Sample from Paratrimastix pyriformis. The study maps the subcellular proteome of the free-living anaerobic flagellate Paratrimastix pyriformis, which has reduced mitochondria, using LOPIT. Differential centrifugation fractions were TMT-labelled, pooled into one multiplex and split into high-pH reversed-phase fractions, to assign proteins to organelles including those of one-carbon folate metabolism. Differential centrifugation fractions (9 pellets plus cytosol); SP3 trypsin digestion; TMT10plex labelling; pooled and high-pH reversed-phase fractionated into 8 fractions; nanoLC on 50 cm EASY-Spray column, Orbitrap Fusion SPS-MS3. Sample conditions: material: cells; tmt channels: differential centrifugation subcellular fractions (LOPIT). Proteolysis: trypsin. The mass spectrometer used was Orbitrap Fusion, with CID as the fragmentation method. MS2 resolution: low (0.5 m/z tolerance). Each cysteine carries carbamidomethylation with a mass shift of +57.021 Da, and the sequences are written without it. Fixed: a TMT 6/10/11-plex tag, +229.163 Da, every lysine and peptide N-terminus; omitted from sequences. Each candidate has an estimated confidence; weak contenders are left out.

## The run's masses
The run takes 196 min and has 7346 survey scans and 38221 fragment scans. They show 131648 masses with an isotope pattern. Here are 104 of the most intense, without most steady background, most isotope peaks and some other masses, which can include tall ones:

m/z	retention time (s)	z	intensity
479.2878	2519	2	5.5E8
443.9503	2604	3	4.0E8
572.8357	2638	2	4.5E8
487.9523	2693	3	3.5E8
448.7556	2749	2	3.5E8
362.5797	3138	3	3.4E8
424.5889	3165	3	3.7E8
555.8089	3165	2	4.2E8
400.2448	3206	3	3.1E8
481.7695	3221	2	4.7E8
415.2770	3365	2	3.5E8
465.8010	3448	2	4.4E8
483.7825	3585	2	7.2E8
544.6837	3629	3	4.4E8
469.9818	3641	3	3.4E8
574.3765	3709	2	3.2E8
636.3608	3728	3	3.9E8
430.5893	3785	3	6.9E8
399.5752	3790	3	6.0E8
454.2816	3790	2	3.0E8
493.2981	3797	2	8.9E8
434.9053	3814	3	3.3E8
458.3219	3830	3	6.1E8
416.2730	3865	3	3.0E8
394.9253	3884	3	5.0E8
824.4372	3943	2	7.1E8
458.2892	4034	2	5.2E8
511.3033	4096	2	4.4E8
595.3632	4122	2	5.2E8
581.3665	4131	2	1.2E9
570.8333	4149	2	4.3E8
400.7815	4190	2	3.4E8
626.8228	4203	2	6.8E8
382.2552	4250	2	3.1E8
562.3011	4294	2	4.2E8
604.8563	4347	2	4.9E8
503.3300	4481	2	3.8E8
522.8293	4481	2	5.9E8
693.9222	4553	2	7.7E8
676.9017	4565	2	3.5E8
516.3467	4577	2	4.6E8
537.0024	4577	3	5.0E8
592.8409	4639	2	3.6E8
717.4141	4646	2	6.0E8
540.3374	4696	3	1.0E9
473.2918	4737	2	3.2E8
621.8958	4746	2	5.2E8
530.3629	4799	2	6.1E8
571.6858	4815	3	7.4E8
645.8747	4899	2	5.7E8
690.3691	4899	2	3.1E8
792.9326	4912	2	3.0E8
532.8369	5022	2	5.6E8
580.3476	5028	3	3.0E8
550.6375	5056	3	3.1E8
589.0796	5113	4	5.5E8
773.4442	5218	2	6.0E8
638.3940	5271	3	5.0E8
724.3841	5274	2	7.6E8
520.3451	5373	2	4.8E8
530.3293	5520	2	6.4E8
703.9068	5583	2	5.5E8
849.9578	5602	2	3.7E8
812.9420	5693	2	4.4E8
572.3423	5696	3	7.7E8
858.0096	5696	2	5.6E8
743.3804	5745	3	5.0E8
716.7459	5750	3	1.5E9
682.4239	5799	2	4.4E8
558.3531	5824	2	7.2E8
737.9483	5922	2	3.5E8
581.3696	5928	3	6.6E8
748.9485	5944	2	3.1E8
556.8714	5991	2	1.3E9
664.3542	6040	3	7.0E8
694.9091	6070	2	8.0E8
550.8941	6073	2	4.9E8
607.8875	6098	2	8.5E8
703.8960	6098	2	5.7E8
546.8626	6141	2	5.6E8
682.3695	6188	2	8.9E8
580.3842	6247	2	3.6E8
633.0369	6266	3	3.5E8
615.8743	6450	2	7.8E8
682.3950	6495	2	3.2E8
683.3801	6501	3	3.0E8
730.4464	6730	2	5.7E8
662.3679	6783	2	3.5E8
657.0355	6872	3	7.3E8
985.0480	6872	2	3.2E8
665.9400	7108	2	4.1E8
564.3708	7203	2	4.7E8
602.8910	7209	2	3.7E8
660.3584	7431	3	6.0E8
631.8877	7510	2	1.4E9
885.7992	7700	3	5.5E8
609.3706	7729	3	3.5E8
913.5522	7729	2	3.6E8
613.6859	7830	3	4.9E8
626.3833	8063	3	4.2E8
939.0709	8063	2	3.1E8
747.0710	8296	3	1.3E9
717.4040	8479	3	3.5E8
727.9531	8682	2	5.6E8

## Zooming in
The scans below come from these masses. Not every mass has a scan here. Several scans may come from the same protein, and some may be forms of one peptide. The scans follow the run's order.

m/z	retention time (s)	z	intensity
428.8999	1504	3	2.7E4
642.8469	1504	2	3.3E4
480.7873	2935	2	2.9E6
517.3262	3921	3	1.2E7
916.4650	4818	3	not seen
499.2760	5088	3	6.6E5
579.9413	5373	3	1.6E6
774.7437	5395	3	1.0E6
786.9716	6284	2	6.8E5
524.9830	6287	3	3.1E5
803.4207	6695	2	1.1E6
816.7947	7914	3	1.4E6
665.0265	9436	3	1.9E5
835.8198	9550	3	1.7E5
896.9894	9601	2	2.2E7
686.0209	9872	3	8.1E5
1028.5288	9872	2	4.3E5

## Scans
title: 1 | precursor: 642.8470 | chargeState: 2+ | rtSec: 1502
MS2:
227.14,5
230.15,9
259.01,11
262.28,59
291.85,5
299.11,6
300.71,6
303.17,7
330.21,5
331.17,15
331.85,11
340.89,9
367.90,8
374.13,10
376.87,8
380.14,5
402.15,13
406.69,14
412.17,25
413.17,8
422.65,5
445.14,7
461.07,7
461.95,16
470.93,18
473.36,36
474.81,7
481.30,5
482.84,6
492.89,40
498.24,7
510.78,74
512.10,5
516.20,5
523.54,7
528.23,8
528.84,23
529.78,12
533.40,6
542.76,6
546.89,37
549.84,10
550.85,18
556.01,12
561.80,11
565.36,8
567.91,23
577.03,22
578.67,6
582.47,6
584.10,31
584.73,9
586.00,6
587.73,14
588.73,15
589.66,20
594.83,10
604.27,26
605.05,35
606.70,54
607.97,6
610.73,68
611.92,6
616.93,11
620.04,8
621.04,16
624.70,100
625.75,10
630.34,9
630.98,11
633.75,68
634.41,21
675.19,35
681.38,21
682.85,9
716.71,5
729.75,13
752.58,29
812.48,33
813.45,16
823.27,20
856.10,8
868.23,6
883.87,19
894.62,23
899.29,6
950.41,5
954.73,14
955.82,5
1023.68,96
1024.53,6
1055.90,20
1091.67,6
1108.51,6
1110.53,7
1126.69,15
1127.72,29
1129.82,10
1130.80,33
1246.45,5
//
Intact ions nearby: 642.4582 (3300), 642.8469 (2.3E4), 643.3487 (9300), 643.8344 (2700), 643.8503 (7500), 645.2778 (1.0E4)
Peak identities: 1023.68 -> b9, 610.73 -> b4, 633.75 -> prec-H2O^2, 262.28 -> y2, 473.36 -> b3, 675.19 -> y7, 812.48 -> y8, 752.58 -> b6, 604.27 -> y6, 894.62 -> b8, 681.38 -> b5, 813.45 -> y8 13C, 331.17 -> b1, 954.73 -> y10, 402.15 -> b2, 1110.53 -> b10, 533.40 -> y5, 582.47 -> a4, 611.92 -> b4 13C, 1024.53 -> b9 13C, 955.82 -> y10 13C
Best candidate: TAAHAAAAESR [0.99]

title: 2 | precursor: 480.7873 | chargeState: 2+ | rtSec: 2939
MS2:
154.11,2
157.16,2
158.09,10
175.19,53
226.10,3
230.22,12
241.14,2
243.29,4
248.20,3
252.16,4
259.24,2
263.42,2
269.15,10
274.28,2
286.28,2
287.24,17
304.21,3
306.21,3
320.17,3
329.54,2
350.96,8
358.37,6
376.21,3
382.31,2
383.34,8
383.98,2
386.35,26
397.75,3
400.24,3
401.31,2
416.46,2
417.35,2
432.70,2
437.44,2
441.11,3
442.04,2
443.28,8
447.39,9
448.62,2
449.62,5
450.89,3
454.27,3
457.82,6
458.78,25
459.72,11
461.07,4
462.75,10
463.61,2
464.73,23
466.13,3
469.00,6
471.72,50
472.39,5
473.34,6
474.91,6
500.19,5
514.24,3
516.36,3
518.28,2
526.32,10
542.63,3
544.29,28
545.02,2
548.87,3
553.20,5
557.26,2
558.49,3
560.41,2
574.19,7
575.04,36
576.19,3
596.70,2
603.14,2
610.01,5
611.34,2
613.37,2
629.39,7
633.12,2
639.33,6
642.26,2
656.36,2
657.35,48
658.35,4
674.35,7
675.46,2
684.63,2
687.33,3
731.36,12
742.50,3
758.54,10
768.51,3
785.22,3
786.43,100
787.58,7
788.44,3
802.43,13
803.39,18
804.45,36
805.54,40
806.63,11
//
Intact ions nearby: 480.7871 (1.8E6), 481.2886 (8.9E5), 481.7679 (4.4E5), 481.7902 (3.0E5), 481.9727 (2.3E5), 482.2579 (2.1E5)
Peak identities: 786.43 -> b6, 175.19 -> y1, 471.72 -> prec-H2O^2, 657.35 -> b5, 575.04 -> y5, 544.29 -> b4, 386.35 -> b2, 287.24 -> b1, 526.32 -> b4-H2O, 158.09 -> y1-NH3, 443.28 -> b3, 674.35 -> y6, 787.58 -> b6 13C, 639.33 -> b5-H2O, 658.35 -> b5 13C, 304.21 -> y2, 576.19 -> y5 13C, 768.51 -> b6-H2O, 400.24 -> y3-NH3, 417.35 -> y3, 656.36 -> y6-H2O, 259.24 -> a1, 518.28 -> y4, 675.46 -> y6 13C
Best candidate: GVGTLER [0.95]

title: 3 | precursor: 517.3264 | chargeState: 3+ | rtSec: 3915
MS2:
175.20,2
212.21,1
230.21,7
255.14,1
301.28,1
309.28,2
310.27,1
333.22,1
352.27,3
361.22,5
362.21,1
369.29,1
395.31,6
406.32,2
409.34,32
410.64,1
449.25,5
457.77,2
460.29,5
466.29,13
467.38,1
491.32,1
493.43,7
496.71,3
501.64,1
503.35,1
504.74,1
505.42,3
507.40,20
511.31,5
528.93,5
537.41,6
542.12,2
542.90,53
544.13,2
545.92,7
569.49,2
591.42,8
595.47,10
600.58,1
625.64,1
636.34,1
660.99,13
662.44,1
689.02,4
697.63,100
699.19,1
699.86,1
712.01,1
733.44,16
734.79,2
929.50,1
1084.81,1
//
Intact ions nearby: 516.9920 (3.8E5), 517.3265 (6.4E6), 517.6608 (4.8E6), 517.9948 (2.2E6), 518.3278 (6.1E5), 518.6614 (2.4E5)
Peak identities: 542.90 -> b6^2, 409.34 -> b3^2, 507.40 -> b5^2, 733.44 -> y7, 466.29 -> y4, 595.47 -> y9^2, 591.42 -> b7^2, 545.92 -> y8^2, 537.41 -> y5, 361.22 -> b1, 511.31 -> prec-H2O^3, 460.29 -> b2, 449.25 -> y4-NH3, 352.27 -> y3-NH3, 457.77 -> b4^2, 175.20 -> y1, 467.38 -> y4 13C, 362.21 -> b1 13C
Best candidate: MVKPVAPPPR [0.99]

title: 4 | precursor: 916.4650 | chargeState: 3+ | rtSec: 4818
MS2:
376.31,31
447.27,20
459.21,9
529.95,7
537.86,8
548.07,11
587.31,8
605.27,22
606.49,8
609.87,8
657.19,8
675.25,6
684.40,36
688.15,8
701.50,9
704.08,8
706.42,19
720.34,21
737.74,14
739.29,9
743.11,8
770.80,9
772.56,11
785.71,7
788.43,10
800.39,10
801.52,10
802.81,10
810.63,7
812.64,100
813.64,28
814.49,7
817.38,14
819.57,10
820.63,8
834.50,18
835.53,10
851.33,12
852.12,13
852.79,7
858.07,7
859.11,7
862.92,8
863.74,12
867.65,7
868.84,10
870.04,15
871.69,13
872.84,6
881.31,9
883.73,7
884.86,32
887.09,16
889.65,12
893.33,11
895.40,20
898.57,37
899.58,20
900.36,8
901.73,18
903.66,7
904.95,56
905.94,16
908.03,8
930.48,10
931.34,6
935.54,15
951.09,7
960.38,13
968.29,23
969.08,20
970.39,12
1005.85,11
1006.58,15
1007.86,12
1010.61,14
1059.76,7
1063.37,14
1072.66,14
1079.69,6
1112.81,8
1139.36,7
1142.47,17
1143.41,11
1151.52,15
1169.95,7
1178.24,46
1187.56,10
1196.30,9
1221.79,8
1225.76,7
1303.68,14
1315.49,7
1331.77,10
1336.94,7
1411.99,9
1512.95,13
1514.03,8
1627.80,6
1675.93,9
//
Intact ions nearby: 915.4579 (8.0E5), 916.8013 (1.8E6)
Peak identities: 812.64 -> b6, 684.40 -> b5, 376.31 -> y1, 813.64 -> b6 13C, 605.27 -> y4, 720.34 -> y5, 447.27 -> y2, 706.42 -> b12^2, 834.50 -> y6, 1006.58 -> y8, 935.54 -> y7, 1151.52 -> b21^2, 817.38 -> y6-NH3, 1010.61 -> b8, 871.69 -> b15^2, 1512.95 -> b13, 835.53 -> y6 13C, 587.31 -> y4-H2O, 1514.03 -> b13 13C, 1225.76 -> b10, 1139.36 -> y20^2
Best candidate: LGANVQPTTNDATNDATNDGTAK [0.99]

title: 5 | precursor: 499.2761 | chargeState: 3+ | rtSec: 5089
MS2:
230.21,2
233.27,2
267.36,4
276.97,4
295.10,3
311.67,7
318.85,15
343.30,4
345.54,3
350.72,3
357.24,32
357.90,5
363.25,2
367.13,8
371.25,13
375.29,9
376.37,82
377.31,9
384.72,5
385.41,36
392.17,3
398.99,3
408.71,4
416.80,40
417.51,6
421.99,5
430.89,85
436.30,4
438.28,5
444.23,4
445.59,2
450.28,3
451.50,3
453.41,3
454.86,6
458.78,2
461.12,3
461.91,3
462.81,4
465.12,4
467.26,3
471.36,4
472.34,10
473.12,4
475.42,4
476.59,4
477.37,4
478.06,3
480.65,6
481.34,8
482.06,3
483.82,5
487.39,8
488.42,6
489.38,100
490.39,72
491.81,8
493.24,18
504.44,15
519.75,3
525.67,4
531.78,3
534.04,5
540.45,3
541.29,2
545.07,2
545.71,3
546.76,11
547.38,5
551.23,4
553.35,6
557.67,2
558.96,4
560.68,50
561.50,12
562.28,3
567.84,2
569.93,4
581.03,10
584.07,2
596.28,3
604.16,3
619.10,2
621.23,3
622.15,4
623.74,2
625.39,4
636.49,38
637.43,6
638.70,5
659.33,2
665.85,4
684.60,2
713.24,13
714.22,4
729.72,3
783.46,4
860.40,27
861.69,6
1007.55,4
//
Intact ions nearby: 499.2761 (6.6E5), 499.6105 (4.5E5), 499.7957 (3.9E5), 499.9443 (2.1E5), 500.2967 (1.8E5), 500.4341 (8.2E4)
Peak identities: 489.38 -> y2, 430.89 -> b5^2, 376.37 -> y1, 560.68 -> b7^2, 636.49 -> y3, 357.24 -> b4^2, 860.40 -> b5, 493.24 -> prec-H2O^3, 504.44 -> b6^2, 318.85 -> y3^2, 713.24 -> b4, 472.34 -> y5^2 or y2-NH3, 377.31 -> y1 13C, 367.13 -> b1, 553.35 -> b3, 637.43 -> y3 13C, 438.28 -> b2, 1007.55 -> b6, 783.46 -> y4, 714.22 -> b4 13C
Best candidate: HADCFFLK [0.99]

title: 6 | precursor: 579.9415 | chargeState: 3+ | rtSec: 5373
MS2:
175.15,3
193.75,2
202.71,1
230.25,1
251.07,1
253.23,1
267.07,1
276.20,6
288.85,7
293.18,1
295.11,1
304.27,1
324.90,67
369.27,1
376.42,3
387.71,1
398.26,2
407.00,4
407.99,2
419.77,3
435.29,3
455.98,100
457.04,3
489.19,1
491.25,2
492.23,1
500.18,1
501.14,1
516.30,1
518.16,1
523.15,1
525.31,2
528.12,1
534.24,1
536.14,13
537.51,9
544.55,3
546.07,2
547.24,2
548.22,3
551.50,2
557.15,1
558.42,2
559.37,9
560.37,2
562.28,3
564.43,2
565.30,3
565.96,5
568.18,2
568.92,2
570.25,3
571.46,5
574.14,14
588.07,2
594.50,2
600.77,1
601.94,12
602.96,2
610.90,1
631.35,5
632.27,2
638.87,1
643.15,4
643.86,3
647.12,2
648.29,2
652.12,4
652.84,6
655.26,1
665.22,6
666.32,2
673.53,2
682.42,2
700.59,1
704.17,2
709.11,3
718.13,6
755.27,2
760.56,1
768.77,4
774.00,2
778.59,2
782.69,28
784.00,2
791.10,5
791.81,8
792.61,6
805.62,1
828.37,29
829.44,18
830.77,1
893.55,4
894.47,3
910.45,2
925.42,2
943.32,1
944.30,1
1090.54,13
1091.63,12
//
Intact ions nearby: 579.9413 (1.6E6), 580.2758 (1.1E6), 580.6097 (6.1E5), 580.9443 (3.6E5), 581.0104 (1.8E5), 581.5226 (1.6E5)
Peak identities: 455.98 -> b5^2, 324.90 -> b3^2, 828.37 -> y6, 782.69 -> b10^2, 829.44 -> y6 13C, 574.14 -> prec-H2O^3, 1090.54 -> y8, 536.14 -> y4, 601.94 -> b7^2, 537.51 -> b6^2, 665.22 -> y5, 631.35 -> b3-NH3, 175.15 -> y1, 435.29 -> y3, 398.26 -> b4^2, 193.75 -> b1^2, 648.29 -> b3, 666.32 -> y5 13C, 632.27 -> b3-NH3 13C
Best candidate: RFDFDYETMER [0.99]

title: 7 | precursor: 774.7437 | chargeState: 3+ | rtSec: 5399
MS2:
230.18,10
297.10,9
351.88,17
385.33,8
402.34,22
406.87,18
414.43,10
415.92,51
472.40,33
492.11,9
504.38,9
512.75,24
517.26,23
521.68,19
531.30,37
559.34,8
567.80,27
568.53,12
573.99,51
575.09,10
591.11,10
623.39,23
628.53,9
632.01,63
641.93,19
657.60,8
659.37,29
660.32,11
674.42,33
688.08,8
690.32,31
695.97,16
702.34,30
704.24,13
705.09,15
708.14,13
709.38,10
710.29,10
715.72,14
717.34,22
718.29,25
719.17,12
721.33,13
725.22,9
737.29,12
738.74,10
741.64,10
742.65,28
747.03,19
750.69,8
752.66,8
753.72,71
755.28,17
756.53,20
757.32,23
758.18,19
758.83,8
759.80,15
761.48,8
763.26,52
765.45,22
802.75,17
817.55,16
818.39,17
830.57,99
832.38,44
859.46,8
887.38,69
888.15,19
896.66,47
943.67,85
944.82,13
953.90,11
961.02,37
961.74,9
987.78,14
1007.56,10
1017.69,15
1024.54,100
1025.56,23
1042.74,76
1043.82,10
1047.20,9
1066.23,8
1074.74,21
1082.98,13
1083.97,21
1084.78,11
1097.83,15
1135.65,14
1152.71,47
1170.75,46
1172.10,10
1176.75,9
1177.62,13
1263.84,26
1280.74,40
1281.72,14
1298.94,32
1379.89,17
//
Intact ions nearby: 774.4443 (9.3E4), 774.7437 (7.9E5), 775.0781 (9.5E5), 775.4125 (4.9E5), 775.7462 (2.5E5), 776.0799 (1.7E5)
Peak identities: 1024.54 -> y8, 830.57 -> b5, 943.67 -> b6, 1042.74 -> b7, 887.38 -> y7, 1152.71 -> y9, 896.66 -> b13^2, 1170.75 -> b8, 832.38 -> b12^2, 1280.74 -> y10, 961.02 -> b14^2, 531.30 -> y4, 1298.94 -> b9, 690.32 -> y11^2, 702.34 -> b4, 659.37 -> y5, 512.75 -> y8^2, 517.26 -> b2, 1025.56 -> y8 13C, 402.34 -> y3, 1074.74 -> b16^2, 747.03 -> y12^2, 1379.89 -> y11, 1017.69 -> b15^2, 1281.72 -> y10 13C, 944.82 -> b6 13C, 660.32 -> y5 13C, 1043.82 -> b7 13C
Best candidate: WTGQQLVQQHDIQELNR [0.99]

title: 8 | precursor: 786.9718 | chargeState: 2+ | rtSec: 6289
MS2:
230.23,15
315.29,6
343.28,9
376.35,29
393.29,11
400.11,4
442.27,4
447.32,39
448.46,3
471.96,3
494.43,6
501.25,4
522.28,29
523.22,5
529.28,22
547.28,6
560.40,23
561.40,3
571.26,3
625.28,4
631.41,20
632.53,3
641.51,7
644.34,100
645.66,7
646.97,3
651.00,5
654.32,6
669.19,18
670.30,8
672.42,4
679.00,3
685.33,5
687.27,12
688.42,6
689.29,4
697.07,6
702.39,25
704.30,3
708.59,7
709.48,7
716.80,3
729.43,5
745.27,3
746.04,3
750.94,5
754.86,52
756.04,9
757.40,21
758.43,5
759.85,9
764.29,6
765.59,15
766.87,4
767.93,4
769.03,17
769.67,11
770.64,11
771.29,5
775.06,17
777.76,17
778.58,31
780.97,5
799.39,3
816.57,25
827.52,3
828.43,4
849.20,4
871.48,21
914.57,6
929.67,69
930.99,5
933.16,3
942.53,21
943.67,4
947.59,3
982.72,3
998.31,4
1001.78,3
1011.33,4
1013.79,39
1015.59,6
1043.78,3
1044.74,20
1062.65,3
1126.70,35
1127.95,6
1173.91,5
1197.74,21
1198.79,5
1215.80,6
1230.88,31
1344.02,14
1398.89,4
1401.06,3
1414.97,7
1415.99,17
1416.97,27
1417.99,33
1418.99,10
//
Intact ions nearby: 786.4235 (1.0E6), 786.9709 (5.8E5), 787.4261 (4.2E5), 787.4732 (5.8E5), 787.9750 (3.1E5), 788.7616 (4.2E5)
Peak identities: 644.34 -> b4, 929.67 -> y7, 447.32 -> y2, 1126.70 -> b9, 1230.88 -> y10, 376.35 -> y1, 816.57 -> y6, 702.39 -> y5, 560.40 -> y3, 529.28 -> b3, 942.53 -> b7, 1197.74 -> b10, 871.48 -> b6, 757.40 -> b5, 631.41 -> y4, 1044.74 -> y8, 777.76 -> prec-H2O^2, 343.28 -> b1, 315.29 -> a1, 914.57 -> a7, 729.43 -> a5, 758.43 -> b5 13C, 1198.79 -> b10 13C, 501.25 -> a3, 943.67 -> b7 13C, 448.46 -> y2 13C, 632.53 -> y4 13C, 561.40 -> y3 13C
Best candidate: LGEDINAAIAK [0.99]

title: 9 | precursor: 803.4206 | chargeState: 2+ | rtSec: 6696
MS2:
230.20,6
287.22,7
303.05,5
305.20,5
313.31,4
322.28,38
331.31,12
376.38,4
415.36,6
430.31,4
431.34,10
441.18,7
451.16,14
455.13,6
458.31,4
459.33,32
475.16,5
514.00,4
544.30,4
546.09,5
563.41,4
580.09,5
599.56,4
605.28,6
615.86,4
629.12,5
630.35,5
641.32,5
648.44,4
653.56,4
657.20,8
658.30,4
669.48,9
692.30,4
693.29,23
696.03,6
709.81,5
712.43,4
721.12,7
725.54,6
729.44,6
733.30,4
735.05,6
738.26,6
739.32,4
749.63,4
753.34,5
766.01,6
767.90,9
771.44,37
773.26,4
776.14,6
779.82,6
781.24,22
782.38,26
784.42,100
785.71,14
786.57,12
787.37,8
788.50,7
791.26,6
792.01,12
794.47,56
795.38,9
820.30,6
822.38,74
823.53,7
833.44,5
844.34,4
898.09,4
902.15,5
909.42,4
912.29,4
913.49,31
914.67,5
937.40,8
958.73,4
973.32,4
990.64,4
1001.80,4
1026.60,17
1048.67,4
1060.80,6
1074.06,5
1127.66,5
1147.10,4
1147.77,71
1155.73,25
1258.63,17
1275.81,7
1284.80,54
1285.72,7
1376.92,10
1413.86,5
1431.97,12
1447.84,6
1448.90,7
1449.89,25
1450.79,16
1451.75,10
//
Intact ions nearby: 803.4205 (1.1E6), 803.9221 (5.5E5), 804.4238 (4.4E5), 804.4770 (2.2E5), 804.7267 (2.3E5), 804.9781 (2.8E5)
Peak identities: 784.42 -> b5, 822.38 -> y6, 1147.77 -> y9, 794.47 -> prec-H2O^2, 1284.80 -> b9, 322.28 -> y2, 459.33 -> b2, 913.49 -> b6, 1155.73 -> b8, 693.29 -> y5, 1258.63 -> y10-NH3, 1026.60 -> b7, 451.16 -> y3, 331.31 -> b1, 1431.97 -> b10, 431.34 -> a2, 669.48 -> b4, 937.40 -> y7, 823.53 -> y6 13C, 1275.81 -> y10, 1285.72 -> b9 13C, 441.18 -> b2-H2O, 914.67 -> b6 13C, 1413.86 -> b10-H2O, 305.20 -> y2-NH3
Best candidate: TQPLDELEEFR [0.99]

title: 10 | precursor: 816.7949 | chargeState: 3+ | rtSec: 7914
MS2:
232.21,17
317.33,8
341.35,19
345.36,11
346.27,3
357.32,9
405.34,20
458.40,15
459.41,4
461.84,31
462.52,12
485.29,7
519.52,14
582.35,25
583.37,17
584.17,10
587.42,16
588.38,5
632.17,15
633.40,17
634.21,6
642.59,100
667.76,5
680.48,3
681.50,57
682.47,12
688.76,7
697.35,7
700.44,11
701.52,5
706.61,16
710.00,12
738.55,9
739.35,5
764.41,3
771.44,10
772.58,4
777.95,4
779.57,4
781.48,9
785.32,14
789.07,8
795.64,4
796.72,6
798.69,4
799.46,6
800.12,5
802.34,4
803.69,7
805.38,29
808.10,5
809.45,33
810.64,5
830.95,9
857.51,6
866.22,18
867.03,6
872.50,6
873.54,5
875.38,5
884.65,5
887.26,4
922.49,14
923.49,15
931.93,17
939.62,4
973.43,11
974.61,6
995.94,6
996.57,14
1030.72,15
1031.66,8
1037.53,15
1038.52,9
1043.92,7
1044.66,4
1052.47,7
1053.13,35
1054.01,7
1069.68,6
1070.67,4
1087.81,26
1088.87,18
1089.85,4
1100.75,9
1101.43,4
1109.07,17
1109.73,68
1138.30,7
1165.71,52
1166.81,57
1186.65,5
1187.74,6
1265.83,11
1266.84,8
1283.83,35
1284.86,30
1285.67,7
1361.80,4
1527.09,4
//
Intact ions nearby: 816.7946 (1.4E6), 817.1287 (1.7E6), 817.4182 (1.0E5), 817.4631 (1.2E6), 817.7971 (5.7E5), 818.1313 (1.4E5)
Peak identities: 642.59 -> y13^2, 681.50 -> b5 or b11^2, 1165.71 -> b9, 1283.83 -> y13, 809.45 -> b6, 461.84 -> b7^2, 1284.86 -> y13 13C, 1087.81 -> y11, 582.35 -> b4, 405.34 -> b6^2, 341.35 -> b5^2, 1088.87 -> y11 13C, 866.22 -> b16-H2O^2, 232.21 -> y2, 931.93 -> b17^2, 1109.07 -> b20^2, 633.40 -> y13-H2O^2, 587.42 -> y5, 706.61 -> y14^2, 1030.72 -> y10, 1037.53 -> b8, 458.40 -> y4, 922.49 -> b7 or b17-H2O^2, 519.52 -> b8^2, 710.00 -> b12^2, 345.36 -> y3, 1265.83 -> y13-H2O, 700.44 -> y6, 771.44 -> y7, 738.55 -> b13^2, 1038.52 -> b8 13C, 1266.84 -> y13-H2O 13C, 789.07 -> b14^2, 1031.66 -> y10 13C, 317.33 -> b1, 872.50 -> y8, 1069.68 -> y11-H2O, 588.38 -> y5 13C, 884.65 -> y17^2, 810.64 -> b6 13C, 701.52 -> y6 13C, 1186.65 -> y12, 1361.80 -> b11, 772.58 -> y7 13C, 459.41 -> y4 13C
Best candidate: SPPAVQIDQPVGGTTALELIGR [0.99]

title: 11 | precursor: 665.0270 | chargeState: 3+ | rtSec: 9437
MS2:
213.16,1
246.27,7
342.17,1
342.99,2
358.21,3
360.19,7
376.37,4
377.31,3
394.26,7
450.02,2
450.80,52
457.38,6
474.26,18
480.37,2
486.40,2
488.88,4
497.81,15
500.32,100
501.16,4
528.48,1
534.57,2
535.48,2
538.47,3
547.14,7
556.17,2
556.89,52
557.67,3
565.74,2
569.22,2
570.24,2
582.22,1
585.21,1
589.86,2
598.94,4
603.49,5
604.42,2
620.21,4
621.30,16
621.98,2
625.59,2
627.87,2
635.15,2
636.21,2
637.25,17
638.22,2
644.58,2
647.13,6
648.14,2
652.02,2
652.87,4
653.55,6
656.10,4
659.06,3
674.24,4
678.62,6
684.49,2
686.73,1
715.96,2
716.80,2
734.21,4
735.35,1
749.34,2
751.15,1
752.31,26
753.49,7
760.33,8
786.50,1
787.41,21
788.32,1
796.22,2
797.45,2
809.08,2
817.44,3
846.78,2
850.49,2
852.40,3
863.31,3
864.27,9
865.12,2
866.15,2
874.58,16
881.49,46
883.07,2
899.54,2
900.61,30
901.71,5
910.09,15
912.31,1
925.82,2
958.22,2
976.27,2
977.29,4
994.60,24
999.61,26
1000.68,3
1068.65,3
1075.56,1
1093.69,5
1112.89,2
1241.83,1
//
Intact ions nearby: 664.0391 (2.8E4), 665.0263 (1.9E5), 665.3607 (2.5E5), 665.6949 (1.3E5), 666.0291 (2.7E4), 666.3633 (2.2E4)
Peak identities: 500.32 -> b7^2, 450.80 -> b6^2, 556.89 -> b8^2, 881.49 -> y7, 900.61 -> b6, 752.31 -> y6, 999.61 -> b7, 994.60 -> y8, 787.41 -> b5, 474.26 -> y4, 637.25 -> y5, 621.30 -> b9^2, 874.58 -> b13^2, 910.09 -> b14^2, 497.81 -> y8^2, 864.27 -> y7-NH3, 760.33 -> b11^2, 246.27 -> y2, 753.49 -> y6 13C, 360.19 -> y3, 901.71 -> b6 13C, 603.49 -> b3, 1093.69 -> y9, 674.24 -> b4, 1000.68 -> b7 13C, 638.22 -> y5 13C, 1112.89 -> b8, 865.12 -> y7-NH3 13C, 604.42 -> b3 13C, 788.32 -> b5 13C
Best candidate: EMLALLVLEDYNNAR [0.99]

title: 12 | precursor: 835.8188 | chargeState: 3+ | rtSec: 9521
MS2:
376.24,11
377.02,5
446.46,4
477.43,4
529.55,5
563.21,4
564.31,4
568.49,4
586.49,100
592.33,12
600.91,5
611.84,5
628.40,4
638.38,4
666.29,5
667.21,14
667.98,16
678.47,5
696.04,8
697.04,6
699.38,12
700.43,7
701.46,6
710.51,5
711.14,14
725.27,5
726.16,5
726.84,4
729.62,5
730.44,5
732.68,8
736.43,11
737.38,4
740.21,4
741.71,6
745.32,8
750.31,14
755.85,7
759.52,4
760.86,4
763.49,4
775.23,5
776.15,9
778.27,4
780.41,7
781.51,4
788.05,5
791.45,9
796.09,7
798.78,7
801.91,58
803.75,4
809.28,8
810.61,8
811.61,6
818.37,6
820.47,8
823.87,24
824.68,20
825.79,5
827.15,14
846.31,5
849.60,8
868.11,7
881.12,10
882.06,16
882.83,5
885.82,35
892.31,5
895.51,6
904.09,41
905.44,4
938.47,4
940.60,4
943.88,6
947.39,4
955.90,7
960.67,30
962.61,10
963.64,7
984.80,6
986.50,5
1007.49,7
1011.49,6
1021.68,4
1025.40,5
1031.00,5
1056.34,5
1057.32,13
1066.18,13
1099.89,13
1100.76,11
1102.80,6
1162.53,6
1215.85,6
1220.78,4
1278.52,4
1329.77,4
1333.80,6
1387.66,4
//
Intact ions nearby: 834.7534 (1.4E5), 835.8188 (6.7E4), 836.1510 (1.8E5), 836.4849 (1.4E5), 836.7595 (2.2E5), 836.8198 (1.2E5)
Peak identities: 586.49 -> y3, 801.91 -> b14-H2O^2, 904.09 -> b16^2, 885.82 -> y6, 960.67 -> b17^2, 667.21 -> b11^2, 711.14 -> b12^2, 699.38 -> y4, 592.33 -> b4, 376.24 -> y1, 700.43 -> y4 13C, 1333.80 -> b11, 1220.78 -> b10
Best candidate: AGSFPPTAVYLSSLGELPLK [0.90]

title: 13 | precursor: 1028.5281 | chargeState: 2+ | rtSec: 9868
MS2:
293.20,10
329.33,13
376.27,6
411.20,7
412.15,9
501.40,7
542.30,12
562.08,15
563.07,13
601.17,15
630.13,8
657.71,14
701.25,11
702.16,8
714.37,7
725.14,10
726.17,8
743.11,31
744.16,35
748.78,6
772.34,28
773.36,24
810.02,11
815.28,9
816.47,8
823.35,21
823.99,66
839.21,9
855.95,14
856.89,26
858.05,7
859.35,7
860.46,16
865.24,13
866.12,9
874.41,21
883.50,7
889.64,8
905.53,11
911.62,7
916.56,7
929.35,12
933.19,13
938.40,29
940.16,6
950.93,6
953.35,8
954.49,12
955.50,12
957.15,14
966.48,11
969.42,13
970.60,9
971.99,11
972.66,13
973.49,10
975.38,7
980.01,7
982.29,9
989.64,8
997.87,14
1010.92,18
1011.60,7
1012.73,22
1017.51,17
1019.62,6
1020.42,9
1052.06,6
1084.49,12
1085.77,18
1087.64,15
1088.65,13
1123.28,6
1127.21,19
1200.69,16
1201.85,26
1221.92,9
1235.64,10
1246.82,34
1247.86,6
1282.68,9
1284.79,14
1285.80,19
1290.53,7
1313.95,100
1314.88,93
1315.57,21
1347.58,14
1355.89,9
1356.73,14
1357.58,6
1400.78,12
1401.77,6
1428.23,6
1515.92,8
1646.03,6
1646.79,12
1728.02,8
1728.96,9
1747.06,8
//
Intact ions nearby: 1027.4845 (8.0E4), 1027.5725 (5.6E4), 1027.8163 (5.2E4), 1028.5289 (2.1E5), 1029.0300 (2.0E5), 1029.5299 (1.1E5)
Peak identities: 1313.95 -> b11, 1314.88 -> b11 13C, 743.11 -> y6, 772.34 -> b6, 1200.69 -> b10, 1087.64 -> b9, 1284.79 -> y11, 969.42 -> y8, 972.66 -> b8, 329.33 -> b1, 1088.65 -> b9 13C, 1400.78 -> b12, 542.30 -> y4, 1084.49 -> y9, 954.49 -> b8-H2O, 701.25 -> b5, 973.49 -> b8 13C, 293.20 -> y2-NH3, 970.60 -> y8 13C, 1355.89 -> y12, 1747.06 -> b15, 1728.02 -> y16, 411.20 -> y3, 859.35 -> b7, 501.40 -> b3, 1401.77 -> b12 13C, 1019.62 -> prec-H2O^2, 1646.03 -> b14
Best candidate: VTAEAASLDLISNMTQY [0.99]

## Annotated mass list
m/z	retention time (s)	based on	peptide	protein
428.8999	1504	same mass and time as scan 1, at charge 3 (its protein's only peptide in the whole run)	TAAHAAAAESR	ELMO domain-containing protein (A0ABQ8UQY5) (rests on one peptide)
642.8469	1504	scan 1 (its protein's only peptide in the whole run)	TAAHAAAAESR	ELMO domain-containing protein (A0ABQ8UQY5) (rests on one peptide)
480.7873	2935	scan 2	GVGTLER	Ubiquitin carboxyl-terminal hydrolase 47 (A0ABQ8UT95)
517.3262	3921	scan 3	MVKPVAPPPR	COP9 signalosome complex subunit 8 (A0ABQ8UD86)
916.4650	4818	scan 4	LGANVQPTTNDATNDATNDGTAK	Ubiquitin carboxyl-terminal hydrolase 47 (A0ABQ8UT95)
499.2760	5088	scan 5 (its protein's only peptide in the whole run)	HADCFFLK	Guanine exchange factor for Rac 30 (A0ABQ8UPQ0) (rests on one peptide)
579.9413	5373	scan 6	RFDFDYETMER	Ubiquitin carboxyl-terminal hydrolase 47 (A0ABQ8UT95)
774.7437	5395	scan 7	WTGQQLVQQHDIQELNR	Ubiquitin carboxyl-terminal hydrolase 47 (A0ABQ8UT95)
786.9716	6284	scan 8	LGEDINAAIAK	COP9 signalosome complex subunit 8 (A0ABQ8UD86)
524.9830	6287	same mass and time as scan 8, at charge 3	LGEDINAAIAK	COP9 signalosome complex subunit 8 (A0ABQ8UD86)
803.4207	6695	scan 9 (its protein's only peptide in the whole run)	TQPLDELEEFR	Leucine carboxyl methyltransferase 1 (A0ABQ8U8S8) (rests on one peptide)
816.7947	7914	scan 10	SPPAVQIDQPVGGTTALELIGR	Phospholipid/glycerol acyltransferase domain-containing protein (A0ABQ8UII0)
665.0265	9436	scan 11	EMLALLVLEDYNNAR	COP9 signalosome complex subunit 8 (A0ABQ8UD86)
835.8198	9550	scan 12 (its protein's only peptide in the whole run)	AGSFPPTAVYLSSLGELPLK	Condensation domain-containing protein (A0ABQ8U7P5) (rests on one peptide)
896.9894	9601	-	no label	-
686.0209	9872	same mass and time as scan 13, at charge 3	VTAEAASLDLISNMTQY	COP9 signalosome complex subunit 8 (A0ABQ8UD86)
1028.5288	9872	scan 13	VTAEAASLDLISNMTQY	COP9 signalosome complex subunit 8 (A0ABQ8UD86)

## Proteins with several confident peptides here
- Scans 2, 4, 6 and 7: 4 peptides of Ubiquitin carboxyl-terminal hydrolase 47 (PAPYR_2360, A0ABQ8UT95). These scans cover residues 403-419, 499-505, 540-550 and 1580-1602 of its 2256 residues.
- Scans 3, 8, 11 and 13: 4 peptides of COP9 signalosome complex subunit 8 (PAPYR_8876, A0ABQ8UD86). These scans cover residues 7-17, 49-63 and 168-194 of its 200 residues.